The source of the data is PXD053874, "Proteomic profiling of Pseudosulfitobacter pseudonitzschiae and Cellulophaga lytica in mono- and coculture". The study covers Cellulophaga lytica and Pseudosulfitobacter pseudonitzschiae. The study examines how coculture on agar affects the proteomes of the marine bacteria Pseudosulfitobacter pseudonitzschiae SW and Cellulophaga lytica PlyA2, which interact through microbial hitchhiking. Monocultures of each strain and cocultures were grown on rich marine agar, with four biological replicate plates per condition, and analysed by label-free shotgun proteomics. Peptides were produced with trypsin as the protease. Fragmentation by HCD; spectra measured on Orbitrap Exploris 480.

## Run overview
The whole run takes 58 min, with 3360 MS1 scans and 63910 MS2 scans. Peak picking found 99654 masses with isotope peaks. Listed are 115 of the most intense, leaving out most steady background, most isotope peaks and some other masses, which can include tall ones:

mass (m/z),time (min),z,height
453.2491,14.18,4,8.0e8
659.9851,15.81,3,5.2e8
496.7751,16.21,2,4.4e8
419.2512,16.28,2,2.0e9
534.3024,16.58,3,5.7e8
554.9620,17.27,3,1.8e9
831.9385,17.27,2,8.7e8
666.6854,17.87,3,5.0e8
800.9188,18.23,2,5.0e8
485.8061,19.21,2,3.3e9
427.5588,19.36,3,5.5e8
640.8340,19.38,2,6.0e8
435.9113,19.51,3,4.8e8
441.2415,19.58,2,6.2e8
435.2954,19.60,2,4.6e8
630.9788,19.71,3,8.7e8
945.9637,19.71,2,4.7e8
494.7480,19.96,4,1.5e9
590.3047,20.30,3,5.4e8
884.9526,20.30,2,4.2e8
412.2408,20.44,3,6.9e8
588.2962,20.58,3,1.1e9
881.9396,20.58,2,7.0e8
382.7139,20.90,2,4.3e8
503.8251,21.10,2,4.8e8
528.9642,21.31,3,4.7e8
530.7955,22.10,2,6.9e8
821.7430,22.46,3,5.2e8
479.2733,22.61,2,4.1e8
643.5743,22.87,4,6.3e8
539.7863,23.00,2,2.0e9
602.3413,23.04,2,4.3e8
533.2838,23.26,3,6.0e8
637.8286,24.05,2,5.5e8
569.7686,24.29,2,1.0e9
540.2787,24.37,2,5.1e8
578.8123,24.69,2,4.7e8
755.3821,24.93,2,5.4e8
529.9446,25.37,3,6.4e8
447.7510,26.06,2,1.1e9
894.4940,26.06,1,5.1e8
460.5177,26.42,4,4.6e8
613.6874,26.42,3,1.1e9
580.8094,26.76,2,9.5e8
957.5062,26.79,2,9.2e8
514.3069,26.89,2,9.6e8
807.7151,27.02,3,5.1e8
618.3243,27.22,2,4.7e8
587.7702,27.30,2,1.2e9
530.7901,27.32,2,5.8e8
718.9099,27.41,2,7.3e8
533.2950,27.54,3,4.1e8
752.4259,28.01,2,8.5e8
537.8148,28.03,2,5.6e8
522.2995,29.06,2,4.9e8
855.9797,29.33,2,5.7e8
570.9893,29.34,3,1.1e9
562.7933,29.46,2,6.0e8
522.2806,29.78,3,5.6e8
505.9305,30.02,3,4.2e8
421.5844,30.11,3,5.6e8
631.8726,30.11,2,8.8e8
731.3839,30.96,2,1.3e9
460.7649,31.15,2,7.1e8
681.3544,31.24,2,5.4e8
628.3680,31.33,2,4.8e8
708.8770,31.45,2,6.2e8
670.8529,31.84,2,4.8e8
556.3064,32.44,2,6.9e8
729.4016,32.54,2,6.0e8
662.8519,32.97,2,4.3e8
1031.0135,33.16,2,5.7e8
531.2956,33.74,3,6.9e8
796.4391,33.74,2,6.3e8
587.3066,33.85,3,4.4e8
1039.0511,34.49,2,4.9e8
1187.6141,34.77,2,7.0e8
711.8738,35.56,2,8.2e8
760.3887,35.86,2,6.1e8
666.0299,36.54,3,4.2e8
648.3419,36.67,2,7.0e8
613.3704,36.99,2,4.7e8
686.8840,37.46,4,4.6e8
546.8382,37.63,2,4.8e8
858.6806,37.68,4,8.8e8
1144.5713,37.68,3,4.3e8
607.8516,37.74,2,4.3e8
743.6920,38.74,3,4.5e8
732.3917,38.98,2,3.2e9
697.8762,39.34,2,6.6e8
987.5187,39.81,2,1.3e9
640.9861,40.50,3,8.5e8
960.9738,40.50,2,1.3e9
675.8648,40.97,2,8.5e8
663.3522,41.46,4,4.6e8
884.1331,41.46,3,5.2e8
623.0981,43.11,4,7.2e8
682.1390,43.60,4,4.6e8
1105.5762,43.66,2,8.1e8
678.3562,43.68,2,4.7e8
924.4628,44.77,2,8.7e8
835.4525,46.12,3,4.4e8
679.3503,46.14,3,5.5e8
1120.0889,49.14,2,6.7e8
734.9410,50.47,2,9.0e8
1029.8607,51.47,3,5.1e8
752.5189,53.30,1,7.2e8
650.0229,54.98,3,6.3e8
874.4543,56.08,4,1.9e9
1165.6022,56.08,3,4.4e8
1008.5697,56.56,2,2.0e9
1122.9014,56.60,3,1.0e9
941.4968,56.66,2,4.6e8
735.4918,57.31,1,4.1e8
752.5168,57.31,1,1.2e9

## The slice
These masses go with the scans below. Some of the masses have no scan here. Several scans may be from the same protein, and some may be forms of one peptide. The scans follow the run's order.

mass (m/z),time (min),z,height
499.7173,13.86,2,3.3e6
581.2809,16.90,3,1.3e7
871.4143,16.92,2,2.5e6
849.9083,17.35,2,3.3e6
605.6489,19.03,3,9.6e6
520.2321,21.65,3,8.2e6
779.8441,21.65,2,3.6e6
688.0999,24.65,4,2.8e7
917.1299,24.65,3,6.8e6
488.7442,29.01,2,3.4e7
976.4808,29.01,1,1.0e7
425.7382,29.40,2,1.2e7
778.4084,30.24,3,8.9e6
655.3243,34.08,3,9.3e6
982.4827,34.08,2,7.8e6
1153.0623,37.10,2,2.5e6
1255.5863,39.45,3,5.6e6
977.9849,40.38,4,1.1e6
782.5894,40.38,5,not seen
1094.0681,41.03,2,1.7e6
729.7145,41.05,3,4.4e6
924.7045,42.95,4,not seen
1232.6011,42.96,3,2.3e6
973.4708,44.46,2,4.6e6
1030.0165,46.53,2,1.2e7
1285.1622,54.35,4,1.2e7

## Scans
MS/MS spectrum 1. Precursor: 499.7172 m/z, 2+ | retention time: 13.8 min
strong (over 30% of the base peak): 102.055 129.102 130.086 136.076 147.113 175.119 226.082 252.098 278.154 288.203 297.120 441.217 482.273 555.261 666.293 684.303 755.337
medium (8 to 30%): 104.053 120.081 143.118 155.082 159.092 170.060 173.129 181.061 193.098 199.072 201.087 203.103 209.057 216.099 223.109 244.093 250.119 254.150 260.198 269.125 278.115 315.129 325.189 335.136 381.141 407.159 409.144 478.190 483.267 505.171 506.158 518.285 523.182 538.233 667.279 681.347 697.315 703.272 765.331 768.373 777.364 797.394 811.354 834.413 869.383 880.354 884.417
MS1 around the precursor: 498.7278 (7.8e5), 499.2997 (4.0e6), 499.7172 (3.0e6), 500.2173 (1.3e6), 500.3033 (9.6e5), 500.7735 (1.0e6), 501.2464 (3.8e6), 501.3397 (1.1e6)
Candidate: ENAENYMK (almost certain)
Assigned peaks: 147.11 = y1 | 278.15 = y2 | 441.22 = y3 | 555.26 = y4 | 684.30 = y5 | 755.34 = y6 | 869.38 = y7 | 244.09 = b2 | 315.13 = b3 | 129.10 = y1-H2O | 130.09 = y1-NH3 | 538.23 = y4-NH3 | 666.29 = y5-H2O | 667.28 = y5-NH3 | 226.08 = b2-H2O | 297.12 = b3-H2O | 703.27 = b6-H2O | 102.06 = a1 | 216.10 = a2 | 201.09 = internal-AE | 250.12 = internal-NY-CO | 278.12 = internal-NY | 407.16 = internal-ENY | 104.05 = immonium M | 136.08 = immonium Y

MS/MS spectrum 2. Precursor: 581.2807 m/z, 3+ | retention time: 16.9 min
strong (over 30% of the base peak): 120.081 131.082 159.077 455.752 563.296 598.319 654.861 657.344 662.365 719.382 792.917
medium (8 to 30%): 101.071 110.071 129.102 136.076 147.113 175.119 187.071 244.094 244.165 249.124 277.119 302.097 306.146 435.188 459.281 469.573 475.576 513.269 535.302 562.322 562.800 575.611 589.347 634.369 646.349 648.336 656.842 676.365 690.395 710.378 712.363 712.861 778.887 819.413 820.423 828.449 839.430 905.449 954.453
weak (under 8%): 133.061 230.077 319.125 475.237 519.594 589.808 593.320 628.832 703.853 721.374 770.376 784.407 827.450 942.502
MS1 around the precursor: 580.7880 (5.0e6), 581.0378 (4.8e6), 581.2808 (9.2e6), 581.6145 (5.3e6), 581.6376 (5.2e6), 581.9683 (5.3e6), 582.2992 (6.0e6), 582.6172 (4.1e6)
Candidate: DADQGADKNHTGFLPR (almost certain)
Assigned peaks: 175.12 = y1 | 589.35 = y5 | 690.40 = y6 | 827.45 = y7 | 535.30 = y9 2+ | 656.84 = y12 2+ | 187.07 = b2 | 302.10 = b3 | 712.36 = y13-NH3 2+ | 159.08 = a2 | 575.61 = parent-NH3 3+ | 244.09 = internal-GAD | 306.15 = internal-TGF | 101.07 = immonium Q | 110.07 = immonium H | 120.08 = immonium F | 712.86 = y13-NH3 2+ isotope

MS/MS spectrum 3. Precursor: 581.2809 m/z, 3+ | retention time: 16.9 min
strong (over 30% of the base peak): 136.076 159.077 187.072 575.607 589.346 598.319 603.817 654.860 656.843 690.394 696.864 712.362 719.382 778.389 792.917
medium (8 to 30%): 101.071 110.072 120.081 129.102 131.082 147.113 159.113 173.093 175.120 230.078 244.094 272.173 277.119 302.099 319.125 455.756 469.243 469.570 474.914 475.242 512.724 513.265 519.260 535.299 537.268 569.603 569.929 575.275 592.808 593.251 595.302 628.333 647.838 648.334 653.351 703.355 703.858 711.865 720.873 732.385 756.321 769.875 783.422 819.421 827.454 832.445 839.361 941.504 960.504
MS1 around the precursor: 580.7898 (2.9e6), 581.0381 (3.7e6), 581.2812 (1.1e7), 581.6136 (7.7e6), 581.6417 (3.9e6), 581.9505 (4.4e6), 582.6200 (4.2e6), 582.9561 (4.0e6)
The same precursor as scan 2 and at about the same time. The peaks in common include that scan's b2, b3, y1, y5, y6, y7, y9 2+ and y12 2+.
Candidate: DADQGADKNHTGFLPR (almost certain)
Assigned peaks: 175.12 = y1 | 272.17 = y2 | 589.35 = y5 | 690.39 = y6 | 827.45 = y7 | 941.50 = y8 | 535.30 = y9 2+ | 592.81 = y10 2+ | 628.33 = y11 2+ | 656.84 = y12 2+ | 720.87 = y13 2+ | 778.39 = y14 2+ | 519.26 = y14 3+ | 187.07 = b2 | 302.10 = b3 | 647.84 = y12-H2O 2+ | 648.33 = y12-NH3 2+ | 711.87 = y13-H2O 2+ | 712.36 = y13-NH3 2+ | 769.88 = y14-NH3 2+ | 159.08 = a2 | 575.28 = parent-H2O 3+ | 575.61 = parent-NH3 3+ | 244.09 = internal-DQ | 101.07 = immonium Q | 110.07 = immonium H | 120.08 = immonium F

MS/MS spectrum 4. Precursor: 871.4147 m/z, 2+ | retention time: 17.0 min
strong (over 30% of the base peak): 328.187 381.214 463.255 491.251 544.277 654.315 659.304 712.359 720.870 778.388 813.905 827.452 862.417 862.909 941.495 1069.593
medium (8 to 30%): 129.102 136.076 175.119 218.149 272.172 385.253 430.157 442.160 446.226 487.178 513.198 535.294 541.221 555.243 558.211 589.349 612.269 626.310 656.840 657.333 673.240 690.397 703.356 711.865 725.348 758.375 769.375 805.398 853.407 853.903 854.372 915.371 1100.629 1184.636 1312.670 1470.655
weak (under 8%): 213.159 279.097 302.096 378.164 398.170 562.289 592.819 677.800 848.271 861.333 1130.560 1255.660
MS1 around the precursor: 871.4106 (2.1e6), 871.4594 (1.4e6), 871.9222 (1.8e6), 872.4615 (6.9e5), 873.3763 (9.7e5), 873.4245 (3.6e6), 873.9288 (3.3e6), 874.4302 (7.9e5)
Same neutral mass as scan 2, at another charge and at about the same time. Recurring here: scan 2's b3, y1, y5, y6, y7, y9 2+ and y12 2+.
Candidate: DADQGADKNHTGFLPR (almost certain)
Assigned peaks: 175.12 = y1 | 272.17 = y2 | 385.25 = y3 | 589.35 = y5 | 690.40 = y6 | 827.45 = y7 | 941.50 = y8 | 1069.59 = y9 | 535.29 = y9 2+ | 1184.64 = y10 | 592.82 = y10 2+ | 1255.66 = y11 | 1312.67 = y12 | 656.84 = y12 2+ | 720.87 = y13 2+ | 778.39 = y14 2+ | 813.91 = y15 2+ | 302.10 = b3 | 430.16 = b4 | 487.18 = b5 | 558.21 = b6 | 673.24 = b7 | 915.37 = b9 | 1470.66 = b14 | 711.87 = y13-H2O 2+ | 712.36 = y13-NH3 2+ | 769.38 = y14-H2O 2+ | 805.40 = y15-NH3 2+ | 862.42 = parent-H2O 2+ | 862.91 = parent-NH3 2+

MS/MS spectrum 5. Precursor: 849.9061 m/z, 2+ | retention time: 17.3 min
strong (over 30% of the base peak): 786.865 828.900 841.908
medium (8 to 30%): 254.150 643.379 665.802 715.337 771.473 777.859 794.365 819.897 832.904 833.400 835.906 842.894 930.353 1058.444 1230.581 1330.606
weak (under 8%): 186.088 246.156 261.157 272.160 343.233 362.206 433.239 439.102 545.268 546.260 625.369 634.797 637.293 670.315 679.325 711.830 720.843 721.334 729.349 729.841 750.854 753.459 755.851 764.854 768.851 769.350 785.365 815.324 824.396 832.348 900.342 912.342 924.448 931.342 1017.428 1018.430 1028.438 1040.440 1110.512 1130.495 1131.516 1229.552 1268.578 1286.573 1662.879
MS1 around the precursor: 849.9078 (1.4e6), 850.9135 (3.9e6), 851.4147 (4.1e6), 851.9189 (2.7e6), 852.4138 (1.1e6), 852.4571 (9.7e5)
Candidate: ANANVVINENDPSDAR (highly likely)
Assigned peaks: 246.16 = y2 | 545.27 = y5 | 1017.43 = y9 | 1130.50 = y10 | 1229.55 = y11 | 186.09 = b2

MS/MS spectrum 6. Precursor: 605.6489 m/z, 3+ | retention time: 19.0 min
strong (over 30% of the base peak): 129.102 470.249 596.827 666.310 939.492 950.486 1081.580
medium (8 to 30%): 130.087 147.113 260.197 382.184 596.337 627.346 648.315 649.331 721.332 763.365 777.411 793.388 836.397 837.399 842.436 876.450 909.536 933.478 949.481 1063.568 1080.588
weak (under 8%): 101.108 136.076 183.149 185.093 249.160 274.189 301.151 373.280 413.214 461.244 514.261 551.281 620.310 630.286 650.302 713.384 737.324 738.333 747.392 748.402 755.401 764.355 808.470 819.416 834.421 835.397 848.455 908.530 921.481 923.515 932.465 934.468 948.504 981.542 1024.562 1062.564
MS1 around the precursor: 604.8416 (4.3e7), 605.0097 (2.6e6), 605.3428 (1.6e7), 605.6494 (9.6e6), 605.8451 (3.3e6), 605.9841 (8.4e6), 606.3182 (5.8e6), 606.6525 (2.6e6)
Candidate: KAYTSDPIPSQLTHEK (almost certain)
Assigned peaks: 147.11 = y1 | 413.21 = y3 | 514.26 = y4 | 627.35 = y5 | 755.40 = y6 | 842.44 = y7 | 939.49 = y8 | 470.25 = y8 2+ | 551.28 = b5 | 666.31 = b6 | 763.37 = b7 | 382.18 = b7 2+ | 876.45 = b8 | 129.10 = y1-H2O | 130.09 = y1-NH3 | 921.48 = y8-H2O | 461.24 = y8-H2O 2+ | 101.11 = a1 | 848.46 = a8 | 185.09 = internal-PS | 136.08 = immonium Y
Another precursor seems to contribute: NGEKVVVSPAIATSDAEK [z=3] - 650.30 = y6 | 721.33 = y7 | 834.42 = y8 | 981.54 = b10

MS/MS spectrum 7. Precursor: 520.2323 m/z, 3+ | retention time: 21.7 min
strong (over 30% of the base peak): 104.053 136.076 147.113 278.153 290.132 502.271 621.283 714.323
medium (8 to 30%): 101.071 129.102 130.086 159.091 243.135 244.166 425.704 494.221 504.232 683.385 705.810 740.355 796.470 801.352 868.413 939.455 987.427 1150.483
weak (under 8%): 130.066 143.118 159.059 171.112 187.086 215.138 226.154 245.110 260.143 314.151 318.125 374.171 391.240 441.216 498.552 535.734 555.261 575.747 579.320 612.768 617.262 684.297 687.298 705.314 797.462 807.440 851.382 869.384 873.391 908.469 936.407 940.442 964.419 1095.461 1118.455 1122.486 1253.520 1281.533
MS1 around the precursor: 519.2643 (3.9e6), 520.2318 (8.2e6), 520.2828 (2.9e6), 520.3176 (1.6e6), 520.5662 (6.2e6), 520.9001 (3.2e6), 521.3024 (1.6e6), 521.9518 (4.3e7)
Relative to scan 1, this peptide measures about 560.26 Da heavier. Recurring here: scan 1's y1, y2, y3, y4, y5 and y7.
Candidate: MWSRENAENYMK (almost certain)
Assigned peaks: 147.11 = y1 | 278.15 = y2 | 441.22 = y3 | 555.26 = y4 | 684.30 = y5 | 869.38 = y7 | 621.28 = y10 2+ | 714.32 = y11 2+ | 318.13 = b2 | 1281.53 = b10 | 129.10 = y1-H2O | 130.09 = y1-NH3 | 260.14 = y2-H2O | 851.38 = y7-H2O | 612.77 = y10-NH3 2+ | 705.31 = y11-H2O 2+ | 705.81 = y11-NH3 2+ | 290.13 = a2 | 104.05 = immonium M | 136.08 = immonium Y | 159.09 = immonium W

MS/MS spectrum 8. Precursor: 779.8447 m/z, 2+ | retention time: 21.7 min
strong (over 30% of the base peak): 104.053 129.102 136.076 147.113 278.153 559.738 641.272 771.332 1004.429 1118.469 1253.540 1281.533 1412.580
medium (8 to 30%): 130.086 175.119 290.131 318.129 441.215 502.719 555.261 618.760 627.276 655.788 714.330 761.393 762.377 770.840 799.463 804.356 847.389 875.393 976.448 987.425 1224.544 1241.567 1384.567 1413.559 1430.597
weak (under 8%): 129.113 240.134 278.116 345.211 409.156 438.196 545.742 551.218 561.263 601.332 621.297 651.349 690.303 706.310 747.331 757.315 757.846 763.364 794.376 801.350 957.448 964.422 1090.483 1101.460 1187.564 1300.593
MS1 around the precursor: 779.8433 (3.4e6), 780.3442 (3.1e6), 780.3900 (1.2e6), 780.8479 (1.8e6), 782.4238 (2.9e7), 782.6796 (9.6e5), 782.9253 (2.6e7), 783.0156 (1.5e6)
The same neutral mass as scan 7, in a different charge state and at about the same time. Shared peaks include that scan's b2, b10, y1, y2, y3, y4 and y11 2+.
Candidate: MWSRENAENYMK (almost certain)
Assigned peaks: 147.11 = y1 | 278.15 = y2 | 441.22 = y3 | 555.26 = y4 | 1241.57 = y10 | 714.33 = y11 2+ | 318.13 = b2 | 561.26 = b4 | 690.30 = b5 | 804.36 = b6 | 875.39 = b7 | 438.20 = b7 2+ | 1004.43 = b8 | 502.72 = b8 2+ | 1118.47 = b9 | 559.74 = b9 2+ | 1281.53 = b10 | 641.27 = b10 2+ | 1412.58 = b11 | 129.10 = y1-H2O | 130.09 = y1-NH3 | 1224.54 = y10-NH3 | 1101.46 = b9-NH3 | 551.22 = b9-NH3 2+ | 290.13 = a2 | 847.39 = a7 | 1090.48 = a9 | 1253.54 = a10 | 770.84 = parent-H2O 2+ | 771.33 = parent-NH3 2+ | 278.12 = internal-NY | 409.16 = internal-NYM | 104.05 = immonium M | 129.11 = immonium R | 136.08 = immonium Y

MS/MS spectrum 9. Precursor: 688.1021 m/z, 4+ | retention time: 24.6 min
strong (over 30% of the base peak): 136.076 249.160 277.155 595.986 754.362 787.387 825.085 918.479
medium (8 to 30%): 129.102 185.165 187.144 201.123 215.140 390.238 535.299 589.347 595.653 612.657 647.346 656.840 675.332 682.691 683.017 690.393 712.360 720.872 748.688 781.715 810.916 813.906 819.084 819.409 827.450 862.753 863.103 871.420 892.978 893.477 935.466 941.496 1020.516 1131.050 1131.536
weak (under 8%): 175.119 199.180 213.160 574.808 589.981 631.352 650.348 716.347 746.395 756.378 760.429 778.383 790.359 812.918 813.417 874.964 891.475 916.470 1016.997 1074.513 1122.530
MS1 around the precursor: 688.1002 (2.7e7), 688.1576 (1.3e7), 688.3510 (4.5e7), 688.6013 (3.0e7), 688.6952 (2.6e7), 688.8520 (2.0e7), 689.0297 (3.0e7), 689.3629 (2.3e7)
Relative to scan 3, this peptide measures about 1007.56 Da heavier. Shared peaks include that scan's y5, y6, y7, y8, y9 2+, y12 2+, y13 2+ and y14 2+.
Candidate: YIIVNNYKDADQGADKNHTGFLPR (almost certain)
Assigned peaks: 175.12 = y1 | 589.35 = y5 | 690.39 = y6 | 827.45 = y7 | 941.50 = y8 | 535.30 = y9 2+ | 656.84 = y12 2+ | 720.87 = y13 2+ | 778.38 = y14 2+ | 813.91 = y15 2+ | 871.42 = y16 2+ | 935.47 = y17 2+ | 1017.00 = y18 2+ | 716.35 = y19 3+ | 1131.05 = y20 2+ | 754.36 = y20 3+ | 787.39 = y21 3+ | 825.09 = y22 3+ | 277.16 = b2 | 390.24 = b3 | 712.36 = y13-NH3 2+ | 1122.53 = y20-NH3 2+ | 249.16 = a2 | 185.17 = internal-IV-CO | 213.16 = internal-IV | 136.08 = immonium Y

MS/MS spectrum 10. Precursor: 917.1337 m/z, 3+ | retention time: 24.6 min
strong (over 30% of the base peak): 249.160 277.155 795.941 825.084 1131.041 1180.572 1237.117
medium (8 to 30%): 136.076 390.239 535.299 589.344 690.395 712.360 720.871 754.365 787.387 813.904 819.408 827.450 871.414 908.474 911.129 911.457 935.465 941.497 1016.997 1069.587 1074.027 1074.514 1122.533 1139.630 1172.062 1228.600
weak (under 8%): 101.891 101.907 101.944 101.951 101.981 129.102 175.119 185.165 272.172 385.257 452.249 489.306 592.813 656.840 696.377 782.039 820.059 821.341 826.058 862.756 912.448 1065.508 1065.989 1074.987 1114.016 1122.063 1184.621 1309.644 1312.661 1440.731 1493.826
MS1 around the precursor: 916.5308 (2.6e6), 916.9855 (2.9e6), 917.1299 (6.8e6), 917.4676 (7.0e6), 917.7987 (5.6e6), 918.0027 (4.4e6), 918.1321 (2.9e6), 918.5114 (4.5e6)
The same neutral mass as scan 9, in a different charge state and at about the same time. The peaks in common include scan 9's y13 2+, y15 2+, y16 2+, y17 2+, y18 2+, y20 2+, y21 3+ and y22 3+.
Candidate: YIIVNNYKDADQGADKNHTGFLPR (almost certain)
Assigned peaks: 175.12 = y1 | 272.17 = y2 | 385.26 = y3 | 589.34 = y5 | 690.40 = y6 | 827.45 = y7 | 941.50 = y8 | 1069.59 = y9 | 535.30 = y9 2+ | 1184.62 = y10 | 592.81 = y10 2+ | 656.84 = y12 2+ | 1440.73 = y13 | 720.87 = y13 2+ | 813.90 = y15 2+ | 871.41 = y16 2+ | 935.47 = y17 2+ | 1017.00 = y18 2+ | 1074.03 = y19 2+ | 1131.04 = y20 2+ | 1180.57 = y21 2+ | 787.39 = y21 3+ | 1237.12 = y22 2+ | 825.08 = y22 3+ | 277.16 = b2 | 390.24 = b3 | 489.31 = b4 | 1309.64 = b11 | 712.36 = y13-NH3 2+ | 1065.51 = y19-NH3 2+ | 1122.53 = y20-NH3 2+ | 1172.06 = y21-NH3 2+ | 1228.60 = y22-NH3 2+ | 249.16 = a2 | 911.13 = parent-H2O 3+ | 911.46 = parent-NH3 3+ | 136.08 = immonium Y

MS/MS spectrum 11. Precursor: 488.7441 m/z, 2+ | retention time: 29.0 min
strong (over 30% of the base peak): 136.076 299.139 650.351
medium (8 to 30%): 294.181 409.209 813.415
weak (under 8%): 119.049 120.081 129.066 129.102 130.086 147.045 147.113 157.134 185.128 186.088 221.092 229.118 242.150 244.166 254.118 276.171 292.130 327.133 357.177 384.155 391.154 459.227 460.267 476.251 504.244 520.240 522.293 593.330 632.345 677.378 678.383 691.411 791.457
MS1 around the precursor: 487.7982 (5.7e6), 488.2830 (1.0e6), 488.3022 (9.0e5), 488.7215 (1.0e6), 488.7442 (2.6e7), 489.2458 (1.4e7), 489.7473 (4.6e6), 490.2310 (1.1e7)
Candidate: YYGALDFK (almost certain)
Assigned peaks: 147.11 = y1 | 294.18 = y2 | 409.21 = y3 | 522.29 = y4 | 593.33 = y5 | 650.35 = y6 | 813.42 = y7 | 327.13 = b2 | 384.16 = b3 | 129.10 = y1-H2O | 130.09 = y1-NH3 | 276.17 = y2-H2O | 632.35 = y6-H2O | 299.14 = a2 | 129.07 = internal-GA | 157.13 = internal-AL-CO | 185.13 = internal-AL | 221.09 = internal-YG | 229.12 = internal-LD | 242.15 = internal-GAL | 292.13 = internal-YGA | 357.18 = internal-GALD | 120.08 = immonium F | 136.08 = immonium Y

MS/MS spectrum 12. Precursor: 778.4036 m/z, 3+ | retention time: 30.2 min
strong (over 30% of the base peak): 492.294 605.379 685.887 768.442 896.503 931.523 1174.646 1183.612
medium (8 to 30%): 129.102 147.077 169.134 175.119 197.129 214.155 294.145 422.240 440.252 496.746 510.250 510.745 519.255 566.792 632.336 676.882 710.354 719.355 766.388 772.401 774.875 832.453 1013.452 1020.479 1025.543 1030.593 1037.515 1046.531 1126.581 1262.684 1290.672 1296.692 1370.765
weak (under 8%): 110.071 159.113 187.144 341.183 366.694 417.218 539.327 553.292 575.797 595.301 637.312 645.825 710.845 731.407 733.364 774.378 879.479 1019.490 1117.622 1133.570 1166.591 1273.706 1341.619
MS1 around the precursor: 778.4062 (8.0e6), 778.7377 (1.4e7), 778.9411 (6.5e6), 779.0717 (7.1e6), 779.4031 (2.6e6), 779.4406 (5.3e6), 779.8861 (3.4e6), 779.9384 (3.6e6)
Candidate: QLKDGHATGEIGTEQYIGFLR (almost certain)
Assigned peaks: 175.12 = y1 | 492.29 = y4 | 605.38 = y5 | 768.44 = y6 | 896.50 = y7 | 1025.54 = y8 | 1126.58 = y9 | 1183.61 = y10 | 1296.69 = y11 | 1046.53 = y19 2+ | 519.26 = b10 2+ | 575.80 = b11 2+ | 719.36 = b14 2+ | 879.48 = y7-NH3 | 1166.59 = y10-NH3 | 733.36 = b7-NH3 | 366.69 = b7-H2O 2+ | 417.22 = b8-H2O 2+ | 1019.49 = b10-H2O | 1020.48 = b10-NH3 | 510.25 = b10-H2O 2+ | 510.75 = b10-NH3 2+ | 1133.57 = b11-NH3 | 566.79 = b11-H2O 2+ | 595.30 = b12-H2O 2+ | 645.83 = b13-H2O 2+ | 710.35 = b14-H2O 2+ | 710.85 = b14-NH3 2+ | 774.38 = b15-H2O 2+ | 774.88 = b15-NH3 2+ | 214.16 = a2 | 772.40 = parent-H2O 3+ | 110.07 = immonium H
Another precursor seems to contribute: SVPVGSVVTVEAAVSR [z=2] - 440.25 = b5 | 632.34 = y6 | 731.41 = y7 | 832.45 = y8 | 931.52 = y9 | 1030.59 = y10 | 1117.62 = y11 | 1174.65 = y12 | 1273.71 = y13 | 1370.77 = y14

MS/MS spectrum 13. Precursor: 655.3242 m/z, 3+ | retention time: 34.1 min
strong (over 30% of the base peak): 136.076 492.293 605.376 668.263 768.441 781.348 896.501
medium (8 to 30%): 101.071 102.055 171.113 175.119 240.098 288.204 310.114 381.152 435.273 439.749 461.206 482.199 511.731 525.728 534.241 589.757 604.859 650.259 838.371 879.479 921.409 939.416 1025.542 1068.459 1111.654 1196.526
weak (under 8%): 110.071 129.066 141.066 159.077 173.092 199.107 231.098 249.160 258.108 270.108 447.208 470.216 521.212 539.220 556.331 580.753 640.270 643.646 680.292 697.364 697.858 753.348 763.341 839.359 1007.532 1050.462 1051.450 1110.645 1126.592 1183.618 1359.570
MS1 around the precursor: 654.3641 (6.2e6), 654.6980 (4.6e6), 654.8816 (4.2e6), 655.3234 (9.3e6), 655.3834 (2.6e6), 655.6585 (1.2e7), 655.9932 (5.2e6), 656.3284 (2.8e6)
Relative to scan 12, this peptide measures about 369.24 Da lighter. Recurring here: scan 12's y1, y4, y5, y6, y7, y8, y9 and y10.
Candidate: DGHATGEIGTEQYIGFLR (almost certain)
Assigned peaks: 175.12 = y1 | 288.20 = y2 | 435.27 = y3 | 492.29 = y4 | 605.38 = y5 | 768.44 = y6 | 896.50 = y7 | 1025.54 = y8 | 1126.59 = y9 | 1183.62 = y10 | 310.11 = b3 | 381.15 = b4 | 482.20 = b5 | 539.22 = b6 | 668.26 = b7 | 781.35 = b8 | 838.37 = b9 | 939.42 = b10 | 470.22 = b10 2+ | 1068.46 = b11 | 1196.53 = b12 | 1359.57 = b13 | 680.29 = b13 2+ | 879.48 = y7-NH3 | 1007.53 = y8-H2O | 521.21 = b6-H2O | 650.26 = b7-H2O | 763.34 = b8-H2O | 921.41 = b10-H2O | 461.21 = b10-H2O 2+ | 525.73 = b11-H2O 2+ | 589.76 = b12-H2O 2+ | 640.27 = a7 | 141.07 = internal-TG-H2O | 159.08 = internal-TG | 171.11 = internal-IG | 173.09 = internal-AT | 231.10 = internal-TE | 240.10 = internal-EQ-H2O | 258.11 = internal-EQ | 101.07 = immonium Q | 102.06 = immonium E | 110.07 = immonium H | 136.08 = immonium Y

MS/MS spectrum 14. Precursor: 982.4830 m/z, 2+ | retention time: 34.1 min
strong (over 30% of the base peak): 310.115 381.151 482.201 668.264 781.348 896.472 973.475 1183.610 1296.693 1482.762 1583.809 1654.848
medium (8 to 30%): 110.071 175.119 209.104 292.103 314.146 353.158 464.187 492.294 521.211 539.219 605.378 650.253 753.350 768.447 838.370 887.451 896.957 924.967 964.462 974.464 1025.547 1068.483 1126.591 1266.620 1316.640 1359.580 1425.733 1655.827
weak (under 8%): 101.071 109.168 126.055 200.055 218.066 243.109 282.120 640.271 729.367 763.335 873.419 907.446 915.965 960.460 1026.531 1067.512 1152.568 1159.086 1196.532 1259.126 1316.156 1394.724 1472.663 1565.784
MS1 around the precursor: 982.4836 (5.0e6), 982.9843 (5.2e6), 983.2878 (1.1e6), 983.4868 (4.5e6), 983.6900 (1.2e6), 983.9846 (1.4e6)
Same neutral mass as scan 13, at another charge and at about the same time. Recurring here: that scan's b13, y1, y4, y5, y6, y8, y9 and y10.
Candidate: DGHATGEIGTEQYIGFLR (almost certain)
Assigned peaks: 175.12 = y1 | 492.29 = y4 | 605.38 = y5 | 768.45 = y6 | 1025.55 = y8 | 1126.59 = y9 | 1183.61 = y10 | 1296.69 = y11 | 1425.73 = y12 | 1482.76 = y13 | 1583.81 = y14 | 1654.85 = y15 | 924.97 = y17 2+ | 310.12 = b3 | 381.15 = b4 | 482.20 = b5 | 539.22 = b6 | 668.26 = b7 | 781.35 = b8 | 838.37 = b9 | 1359.58 = b13 | 1472.66 = b14 | 1565.78 = y14-H2O | 887.45 = y16-H2O 2+ | 915.97 = y17-H2O 2+ | 292.10 = b3-H2O | 464.19 = b5-H2O | 521.21 = b6-H2O | 650.25 = b7-H2O | 763.34 = b8-H2O | 282.12 = a3 | 353.16 = a4 | 640.27 = a7 | 753.35 = a8 | 973.48 = parent-H2O 2+ | 209.10 = internal-HA | 101.07 = immonium Q | 110.07 = immonium H

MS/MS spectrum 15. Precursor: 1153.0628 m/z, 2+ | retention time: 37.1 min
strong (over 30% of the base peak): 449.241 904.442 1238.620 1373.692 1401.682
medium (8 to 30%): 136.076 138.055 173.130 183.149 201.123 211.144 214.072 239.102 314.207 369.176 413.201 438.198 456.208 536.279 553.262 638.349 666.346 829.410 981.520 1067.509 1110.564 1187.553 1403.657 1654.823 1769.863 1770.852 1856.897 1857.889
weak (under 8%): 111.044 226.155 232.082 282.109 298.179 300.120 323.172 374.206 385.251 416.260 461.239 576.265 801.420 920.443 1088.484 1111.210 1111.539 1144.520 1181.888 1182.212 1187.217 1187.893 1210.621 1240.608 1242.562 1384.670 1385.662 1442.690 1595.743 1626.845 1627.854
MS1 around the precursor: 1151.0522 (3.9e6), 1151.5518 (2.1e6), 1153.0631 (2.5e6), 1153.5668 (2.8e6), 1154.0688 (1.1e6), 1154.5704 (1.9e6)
Candidate: SLLAYYNREQYPGVDSPIYG (almost certain)
Assigned peaks: 239.10 = y2 | 449.24 = y4 | 536.28 = y5 | 904.44 = y9 | 1067.51 = y10 | 201.12 = b2 | 314.21 = b3 | 385.25 = b4 | 981.52 = b8 | 1110.56 = b9 | 1238.62 = b10 | 1401.68 = b11 | 1654.82 = b14 | 1769.86 = b15 | 1856.90 = b16 | 1384.67 = b11-NH3 | 920.44 = b16-NH3 2+ | 173.13 = a2 | 1210.62 = a10 | 1373.69 = a11 | 183.15 = internal-PI-CO | 211.14 = internal-PI | 282.11 = internal-DSP-H2O | 298.18 = internal-SPI | 300.12 = internal-DSP | 369.18 = internal-PGVD | 374.21 = internal-PIY | 456.21 = internal-PGVDS | 461.24 = internal-SPIY | 553.26 = internal-PGVDSP | 136.08 = immonium Y | 1385.66 = b11-NH3 isotope | 1770.85 = b15 isotope | 1857.89 = b16 isotope

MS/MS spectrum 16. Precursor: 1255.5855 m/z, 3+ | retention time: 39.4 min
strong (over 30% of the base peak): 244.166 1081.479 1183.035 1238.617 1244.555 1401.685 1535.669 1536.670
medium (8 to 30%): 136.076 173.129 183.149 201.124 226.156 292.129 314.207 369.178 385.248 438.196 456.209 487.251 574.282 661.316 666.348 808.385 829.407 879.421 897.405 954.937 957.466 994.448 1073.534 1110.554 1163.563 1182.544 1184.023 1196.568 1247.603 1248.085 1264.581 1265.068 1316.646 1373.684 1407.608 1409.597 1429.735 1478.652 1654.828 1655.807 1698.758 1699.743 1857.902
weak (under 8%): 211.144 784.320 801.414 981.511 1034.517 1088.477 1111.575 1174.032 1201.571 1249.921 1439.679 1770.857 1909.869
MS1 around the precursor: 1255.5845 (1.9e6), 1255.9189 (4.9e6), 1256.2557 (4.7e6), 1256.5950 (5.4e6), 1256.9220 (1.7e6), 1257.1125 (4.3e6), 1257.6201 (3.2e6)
Relative to scan 15, this peptide measures about 1459.62 Da heavier. Shared peaks include that scan's b2, b3, b4, b8, b9, b10, b11 and b14.
Candidate: SLLAYYNREQYPGVDSPIYGAYYSDAFSSGGEPK (almost certain)
Assigned peaks: 244.17 = y2 | 487.25 = y5 | 574.28 = y6 | 661.32 = y7 | 808.39 = y8 | 879.42 = y9 | 994.45 = y10 | 1081.48 = y11 | 1244.56 = y12 | 1407.61 = y13 | 1478.65 = y14 | 1535.67 = y15 | 954.94 = y18 2+ | 1182.54 = y23 2+ | 201.12 = b2 | 314.21 = b3 | 385.25 = b4 | 981.51 = b8 | 1110.55 = b9 | 1238.62 = b10 | 1401.69 = b11 | 1654.83 = b14 | 226.16 = y2-H2O | 897.41 = y17-H2O 2+ | 1174.03 = y23-NH3 2+ | 173.13 = a2 | 1373.68 = a11 | 1249.92 = parent-NH3 3+ | 183.15 = internal-PI-CO | 211.14 = internal-PI | 292.13 = internal-QY | 369.18 = internal-PGVD | 456.21 = internal-PGVDS | 136.08 = immonium Y | 1536.67 = y15 isotope

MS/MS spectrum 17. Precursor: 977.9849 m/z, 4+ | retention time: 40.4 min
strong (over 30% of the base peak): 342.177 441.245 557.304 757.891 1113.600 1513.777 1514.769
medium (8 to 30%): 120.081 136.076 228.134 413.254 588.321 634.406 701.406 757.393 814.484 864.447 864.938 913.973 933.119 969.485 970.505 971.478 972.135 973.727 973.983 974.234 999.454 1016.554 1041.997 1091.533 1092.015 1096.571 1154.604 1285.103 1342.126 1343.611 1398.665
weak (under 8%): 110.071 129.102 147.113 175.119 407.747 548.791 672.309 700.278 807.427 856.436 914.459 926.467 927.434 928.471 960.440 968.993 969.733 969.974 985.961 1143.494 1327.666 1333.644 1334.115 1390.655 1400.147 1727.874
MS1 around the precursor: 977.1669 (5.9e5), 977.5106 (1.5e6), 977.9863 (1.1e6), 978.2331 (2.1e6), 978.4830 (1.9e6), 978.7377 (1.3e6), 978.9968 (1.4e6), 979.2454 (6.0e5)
Candidate: YNNHGNWISGISFIDNHLVGSQDNLPSDILNNKGR (highly likely)
Assigned peaks: 175.12 = y1 | 588.32 = y5 | 701.41 = y6 | 814.48 = y7 | 407.75 = y7 2+ | 1016.55 = y9 | 1113.60 = y10 | 557.30 = y10 2+ | 1727.87 = y16 | 864.45 = y16 2+ | 913.97 = y17 2+ | 970.51 = y18 2+ | 700.28 = b6 | 999.45 = b8 | 1143.49 = b10 | 1343.61 = b12 | 672.31 = b12 2+ | 1042.00 = b18 2+ | 1091.53 = b19 2+ | 1285.10 = b23 2+ | 1342.13 = b24 2+ | 1398.67 = b25 2+ | 1096.57 = y10-NH3 | 548.79 = y10-NH3 2+ | 973.73 = parent-NH3 4+ | 110.07 = immonium H | 120.08 = immonium F | 136.08 = immonium Y | 973.98 = parent-NH3 4+ isotope | 974.23 = parent-NH3 4+ 2nd isotope
Another precursor seems to contribute: VQNVPFDEIYDKFAIR [z=2] - 228.13 = b2 | 342.18 = b3 | 441.25 = b4 | 634.41 = y5 | 1513.78 = y12

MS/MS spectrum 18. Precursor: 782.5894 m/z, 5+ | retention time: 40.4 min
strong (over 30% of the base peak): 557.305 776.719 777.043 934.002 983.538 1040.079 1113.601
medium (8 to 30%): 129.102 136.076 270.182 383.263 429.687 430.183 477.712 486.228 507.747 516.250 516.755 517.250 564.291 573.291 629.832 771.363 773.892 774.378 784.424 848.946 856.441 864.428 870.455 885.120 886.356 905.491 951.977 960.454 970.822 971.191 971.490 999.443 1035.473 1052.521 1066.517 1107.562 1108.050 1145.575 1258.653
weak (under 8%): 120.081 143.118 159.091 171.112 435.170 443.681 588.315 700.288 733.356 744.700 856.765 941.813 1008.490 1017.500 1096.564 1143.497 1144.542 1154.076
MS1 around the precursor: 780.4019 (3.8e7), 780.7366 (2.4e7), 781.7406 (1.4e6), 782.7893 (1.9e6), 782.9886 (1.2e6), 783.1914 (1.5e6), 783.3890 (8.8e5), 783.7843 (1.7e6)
Same neutral mass as scan 17, in a different charge state and at about the same time. Shared peaks include that scan's b6, b8, b10, y5, y10, y10 2+ and y16 2+.
Candidate: YNNHGNWISGISFIDNHLVGSQDNLPSDILNNKGR (highly likely)
Assigned peaks: 588.32 = y5 | 1113.60 = y10 | 557.31 = y10 2+ | 864.43 = y16 2+ | 885.12 = y24 3+ | 941.81 = y26 3+ | 970.82 = y27 3+ | 700.29 = b6 | 886.36 = b7 | 443.68 = b7 2+ | 999.44 = b8 | 1143.50 = b10 | 1096.56 = y10-NH3 | 435.17 = b7-NH3 2+ | 270.18 = internal-LVG | 120.08 = immonium F | 136.08 = immonium Y | 159.09 = immonium W

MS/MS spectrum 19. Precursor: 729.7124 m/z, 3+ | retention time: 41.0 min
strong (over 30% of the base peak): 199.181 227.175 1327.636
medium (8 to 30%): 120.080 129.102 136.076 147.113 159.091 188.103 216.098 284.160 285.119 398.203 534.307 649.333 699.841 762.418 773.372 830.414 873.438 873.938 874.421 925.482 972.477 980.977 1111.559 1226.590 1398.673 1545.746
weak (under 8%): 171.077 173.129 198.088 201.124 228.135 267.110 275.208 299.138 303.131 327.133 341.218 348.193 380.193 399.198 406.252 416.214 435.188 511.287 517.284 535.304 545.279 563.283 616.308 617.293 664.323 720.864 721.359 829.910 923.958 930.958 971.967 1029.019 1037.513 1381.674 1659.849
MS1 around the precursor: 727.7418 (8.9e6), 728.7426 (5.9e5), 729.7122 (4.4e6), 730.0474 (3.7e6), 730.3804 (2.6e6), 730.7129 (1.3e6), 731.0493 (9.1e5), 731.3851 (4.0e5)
Candidate: IINTSLFATDWYIDQMKK (almost certain)
Assigned peaks: 147.11 = y1 | 275.21 = y2 | 406.25 = y3 | 534.31 = y4 | 649.33 = y5 | 762.42 = y6 | 925.48 = y7 | 1111.56 = y8 | 1226.59 = y9 | 1327.64 = y10 | 664.32 = y10 2+ | 1398.67 = y11 | 699.84 = y11 2+ | 1545.75 = y12 | 773.37 = y12 2+ | 829.91 = y13 2+ | 873.44 = y14 2+ | 923.96 = y15 2+ | 616.31 = y15 3+ | 980.98 = y16 2+ | 1037.51 = y17 2+ | 227.18 = b2 | 341.22 = b3 | 129.10 = y1-H2O | 517.28 = y4-NH3 | 971.97 = y16-H2O 2+ | 511.29 = b5-H2O | 199.18 = a2 | 173.13 = internal-SL-CO | 188.10 = internal-NT-CO | 198.09 = internal-NT-H2O | 201.12 = internal-SL | 216.10 = internal-NT | 228.14 = internal-IN | 285.12 = internal-NTS-H2O | 303.13 = internal-NTS | 348.19 = internal-SLF | 416.21 = internal-INTS | 435.19 = internal-FATD | 120.08 = immonium F | 136.08 = immonium Y | 159.09 = immonium W | 830.41 = y13 2+ isotope | 873.94 = y14 2+ isotope | 972.48 = y16-H2O 2+ isotope

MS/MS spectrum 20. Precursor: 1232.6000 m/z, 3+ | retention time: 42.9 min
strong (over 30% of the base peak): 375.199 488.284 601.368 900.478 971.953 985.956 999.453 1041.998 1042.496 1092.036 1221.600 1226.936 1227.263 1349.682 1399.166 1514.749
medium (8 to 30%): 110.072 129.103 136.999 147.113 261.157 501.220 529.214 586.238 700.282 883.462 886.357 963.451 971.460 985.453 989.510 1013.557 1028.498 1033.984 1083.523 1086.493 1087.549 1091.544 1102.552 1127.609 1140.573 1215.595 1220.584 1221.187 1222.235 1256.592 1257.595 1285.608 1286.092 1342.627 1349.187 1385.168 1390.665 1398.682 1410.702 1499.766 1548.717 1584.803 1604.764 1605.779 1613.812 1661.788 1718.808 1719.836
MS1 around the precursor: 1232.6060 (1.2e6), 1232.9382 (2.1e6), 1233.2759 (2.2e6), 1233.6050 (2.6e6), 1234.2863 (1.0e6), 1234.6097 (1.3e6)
Relative to scan 17, this peptide measures about 213.13 Da lighter. The peaks in common include that scan's b6, b8, b18 2+, b19 2+ and b25 2+. Shifted by that mass: scan 17's y6 to 488.28 (y4 here), y10 to 900.48 (y8 here), y16 to 1514.75 (y14 here).
Candidate: YNNHGNWISGISFIDNHLVGSQDNLPSDILNNK (almost certain)
Assigned peaks: 147.11 = y1 | 261.16 = y2 | 375.20 = y3 | 488.28 = y4 | 601.37 = y5 | 900.48 = y8 | 1013.56 = y9 | 1127.61 = y10 | 1514.75 = y14 | 1613.81 = y15 | 989.51 = y18 2+ | 1349.19 = y25 2+ | 529.21 = b4 | 586.24 = b5 | 700.28 = b6 | 886.36 = b7 | 999.45 = b8 | 1086.49 = b9 | 1256.59 = b11 | 1718.81 = b15 | 985.45 = b17 2+ | 1042.00 = b18 2+ | 1091.54 = b19 2+ | 1398.68 = b25 2+ | 1604.76 = b29 2+ | 129.10 = y1-H2O | 883.46 = y8-NH3 | 501.22 = a4 | 1226.94 = parent-NH3 3+ | 110.07 = immonium H | 1042.50 = b18 2+ isotope | 1227.26 = parent-NH3 3+ isotope | 1257.60 = b11 isotope

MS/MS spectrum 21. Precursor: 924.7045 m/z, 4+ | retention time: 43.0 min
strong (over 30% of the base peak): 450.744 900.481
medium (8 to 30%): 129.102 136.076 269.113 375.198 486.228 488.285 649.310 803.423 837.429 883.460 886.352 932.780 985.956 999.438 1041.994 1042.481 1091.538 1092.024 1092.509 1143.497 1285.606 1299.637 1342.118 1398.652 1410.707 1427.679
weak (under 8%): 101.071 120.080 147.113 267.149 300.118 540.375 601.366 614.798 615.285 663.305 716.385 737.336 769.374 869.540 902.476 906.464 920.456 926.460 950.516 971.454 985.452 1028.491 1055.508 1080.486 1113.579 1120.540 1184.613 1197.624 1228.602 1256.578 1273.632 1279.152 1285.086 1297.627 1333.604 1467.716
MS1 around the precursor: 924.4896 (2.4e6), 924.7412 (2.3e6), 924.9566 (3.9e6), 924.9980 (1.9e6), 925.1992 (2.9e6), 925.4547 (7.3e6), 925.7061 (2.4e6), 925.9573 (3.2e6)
The same neutral mass as scan 20, in a different charge state and at about the same time. The peaks in common include scan 20's b18 2+, b19 2+, b25 2+, y1, y3, y4, y5 and y8.
Candidate: YNNHGNWISGISFIDNHLVGSQDNLPSDILNNK (almost certain)
Assigned peaks: 147.11 = y1 | 375.20 = y3 | 488.29 = y4 | 601.37 = y5 | 716.39 = y6 | 803.42 = y7 | 900.48 = y8 | 450.74 = y8 2+ | 886.35 = b7 | 999.44 = b8 | 1143.50 = b10 | 1256.58 = b11 | 985.45 = b17 2+ | 1041.99 = b18 2+ | 1091.54 = b19 2+ | 1285.09 = b23 2+ | 1342.12 = b24 2+ | 1398.65 = b25 2+ | 932.78 = b25 3+ | 129.10 = y1-H2O | 883.46 = y8-NH3 | 663.31 = b12-H2O 2+ | 737.34 = b13-NH3 2+ | 1333.60 = b24-NH3 2+ | 971.45 = a8 | 920.46 = parent-NH3 4+ | 300.12 = internal-PSD | 101.07 = immonium Q | 120.08 = immonium F | 136.08 = immonium Y | 985.96 = b17 2+ isotope

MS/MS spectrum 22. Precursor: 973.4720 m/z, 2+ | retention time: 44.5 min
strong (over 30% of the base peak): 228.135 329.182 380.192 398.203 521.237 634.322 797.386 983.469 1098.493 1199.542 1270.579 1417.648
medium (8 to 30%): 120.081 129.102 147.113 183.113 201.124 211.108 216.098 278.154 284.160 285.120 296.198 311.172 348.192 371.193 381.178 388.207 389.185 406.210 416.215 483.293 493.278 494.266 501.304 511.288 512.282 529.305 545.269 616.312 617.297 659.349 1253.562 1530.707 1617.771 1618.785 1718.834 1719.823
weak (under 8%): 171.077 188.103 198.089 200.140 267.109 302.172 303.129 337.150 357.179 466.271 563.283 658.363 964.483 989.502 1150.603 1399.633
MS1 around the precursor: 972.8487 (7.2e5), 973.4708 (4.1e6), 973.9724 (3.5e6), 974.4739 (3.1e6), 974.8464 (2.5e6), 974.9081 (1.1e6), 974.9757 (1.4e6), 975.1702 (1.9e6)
Candidate: INTSLFATDWYIDQMK (almost certain)
Assigned peaks: 147.11 = y1 | 278.15 = y2 | 406.21 = y3 | 521.24 = y4 | 634.32 = y5 | 797.39 = y6 | 983.47 = y7 | 1098.49 = y8 | 1199.54 = y9 | 1270.58 = y10 | 1417.65 = y11 | 1617.77 = y13 | 1718.83 = y14 | 228.14 = b2 | 329.18 = b3 | 416.22 = b4 | 529.31 = b5 | 129.10 = y1-H2O | 389.19 = y3-NH3 | 616.31 = y5-H2O | 617.30 = y5-NH3 | 1253.56 = y10-NH3 | 1399.63 = y11-H2O | 211.11 = b2-NH3 | 311.17 = b3-H2O | 398.20 = b4-H2O | 511.29 = b5-H2O | 658.36 = b6-H2O | 659.35 = b6-NH3 | 200.14 = a2 | 501.30 = a5 | 183.11 = internal-SL-H2O | 188.10 = internal-NT-CO | 198.09 = internal-NT-H2O | 201.12 = internal-SL | 216.10 = internal-NT | 284.16 = internal-TSL-H2O | 285.12 = internal-NTS-H2O | 302.17 = internal-TSL | 303.13 = internal-NTS | 348.19 = internal-SLF | 357.18 = internal-IDQ | 120.08 = immonium F | 1618.79 = y13 isotope | 1719.82 = y14 isotope

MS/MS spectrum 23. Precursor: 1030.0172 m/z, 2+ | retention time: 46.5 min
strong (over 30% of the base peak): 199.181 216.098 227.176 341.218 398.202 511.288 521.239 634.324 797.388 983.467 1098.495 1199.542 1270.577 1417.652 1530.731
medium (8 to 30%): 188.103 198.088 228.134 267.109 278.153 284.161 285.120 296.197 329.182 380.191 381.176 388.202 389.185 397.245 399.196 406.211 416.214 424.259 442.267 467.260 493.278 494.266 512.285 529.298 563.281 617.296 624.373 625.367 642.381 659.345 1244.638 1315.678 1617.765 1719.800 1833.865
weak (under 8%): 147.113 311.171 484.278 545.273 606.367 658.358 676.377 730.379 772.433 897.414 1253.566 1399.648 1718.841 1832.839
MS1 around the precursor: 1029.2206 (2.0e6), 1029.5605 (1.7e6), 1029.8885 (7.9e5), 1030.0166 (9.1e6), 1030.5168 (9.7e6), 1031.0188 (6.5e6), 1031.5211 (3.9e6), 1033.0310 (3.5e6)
Against scan 22, the neutral mass is about 113.09 Da heavier. Recurring here: that scan's y5, y6, y7, y8, y9, y10, y11 and y13. Moved by the same mass: scan 22's b2 to 341.22 (b3 here), b3 to 442.27 (b4 here), b4 to 529.30 (b5 here), b5 to 642.38 (b6 here).
Candidate: IINTSLFATDWYIDQMK (almost certain)
Assigned peaks: 147.11 = y1 | 278.15 = y2 | 406.21 = y3 | 521.24 = y4 | 634.32 = y5 | 797.39 = y6 | 983.47 = y7 | 1098.50 = y8 | 1199.54 = y9 | 1270.58 = y10 | 1417.65 = y11 | 1530.73 = y12 | 1617.77 = y13 | 1832.84 = y15 | 227.18 = b2 | 341.22 = b3 | 442.27 = b4 | 529.30 = b5 | 642.38 = b6 | 388.20 = y3-H2O | 389.19 = y3-NH3 | 617.30 = y5-NH3 | 1399.65 = y11-H2O | 424.26 = b4-H2O | 511.29 = b5-H2O | 624.37 = b6-H2O | 1244.64 = b11-H2O | 199.18 = a2 | 188.10 = internal-NT-CO | 198.09 = internal-NT-H2O | 216.10 = internal-NT | 228.13 = internal-IN | 311.17 = internal-INT-H2O | 329.18 = internal-INT | 416.21 = internal-INTS

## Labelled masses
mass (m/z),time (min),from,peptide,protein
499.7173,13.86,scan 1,ENAENYMK,DUF2723 domain-containing protein (F0RCH5)
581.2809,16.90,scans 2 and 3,DADQGADKNHTGFLPR,DUF2723 domain-containing protein (F0RCH5)
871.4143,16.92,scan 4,DADQGADKNHTGFLPR,DUF2723 domain-containing protein (F0RCH5)
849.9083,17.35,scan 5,ANANVVINENDPSDAR,DUF2723 domain-containing protein (F0RCH5)
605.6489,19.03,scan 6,KAYTSDPIPSQLTHEK,DUF2723 domain-containing protein (F0RCH5)
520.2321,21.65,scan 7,MWSRENAENYMK,DUF2723 domain-containing protein (F0RCH5)
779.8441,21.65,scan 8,MWSRENAENYMK,DUF2723 domain-containing protein (F0RCH5)
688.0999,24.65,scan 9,YIIVNNYKDADQGADKNHTGFLPR,DUF2723 domain-containing protein (F0RCH5)
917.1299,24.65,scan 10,YIIVNNYKDADQGADKNHTGFLPR,DUF2723 domain-containing protein (F0RCH5)
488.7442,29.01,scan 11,YYGALDFK,DUF2723 domain-containing protein (F0RCH5)
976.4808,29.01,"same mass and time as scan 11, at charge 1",YYGALDFK,DUF2723 domain-containing protein (F0RCH5)
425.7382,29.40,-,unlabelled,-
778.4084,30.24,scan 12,QLKDGHATGEIGTEQYIGFLR,DUF2723 domain-containing protein (F0RCH5)
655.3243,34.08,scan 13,DGHATGEIGTEQYIGFLR,DUF2723 domain-containing protein (F0RCH5)
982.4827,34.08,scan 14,DGHATGEIGTEQYIGFLR,DUF2723 domain-containing protein (F0RCH5)
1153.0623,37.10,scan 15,SLLAYYNREQYPGVDSPIYG,DUF2723 domain-containing protein (F0RCH5)
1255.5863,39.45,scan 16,SLLAYYNREQYPGVDSPIYGAYYSDAFSSGGEPK,DUF2723 domain-containing protein (F0RCH5)
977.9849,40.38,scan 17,YNNHGNWISGISFIDNHLVGSQDNLPSDILNNKGR,DUF2723 domain-containing protein (F0RCH5)
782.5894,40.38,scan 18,YNNHGNWISGISFIDNHLVGSQDNLPSDILNNKGR,DUF2723 domain-containing protein (F0RCH5)
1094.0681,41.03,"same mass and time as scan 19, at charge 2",IINTSLFATDWYIDQMKK,DUF2723 domain-containing protein (F0RCH5)
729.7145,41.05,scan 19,IINTSLFATDWYIDQMKK,DUF2723 domain-containing protein (F0RCH5)
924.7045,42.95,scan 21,YNNHGNWISGISFIDNHLVGSQDNLPSDILNNK,DUF2723 domain-containing protein (F0RCH5)
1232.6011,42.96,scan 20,YNNHGNWISGISFIDNHLVGSQDNLPSDILNNK,DUF2723 domain-containing protein (F0RCH5)
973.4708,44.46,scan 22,INTSLFATDWYIDQMK,DUF2723 domain-containing protein (F0RCH5)
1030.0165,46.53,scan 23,IINTSLFATDWYIDQMK,DUF2723 domain-containing protein (F0RCH5)
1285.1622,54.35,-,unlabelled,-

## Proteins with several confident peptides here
- Scans 1, 2, 3, 4, 5, 6, 7, 8, 9, 10, 11, 12, 13, 14, 15, 16, 17, 18, 19, 20, 21, 22 and 23: 16 peptides of DUF2723 domain-containing protein (Celly_1849, F0RCH5). These scans cover residues 316-365, 380-423, 440-460, 510-544 and 710-743 of its 1117 residues.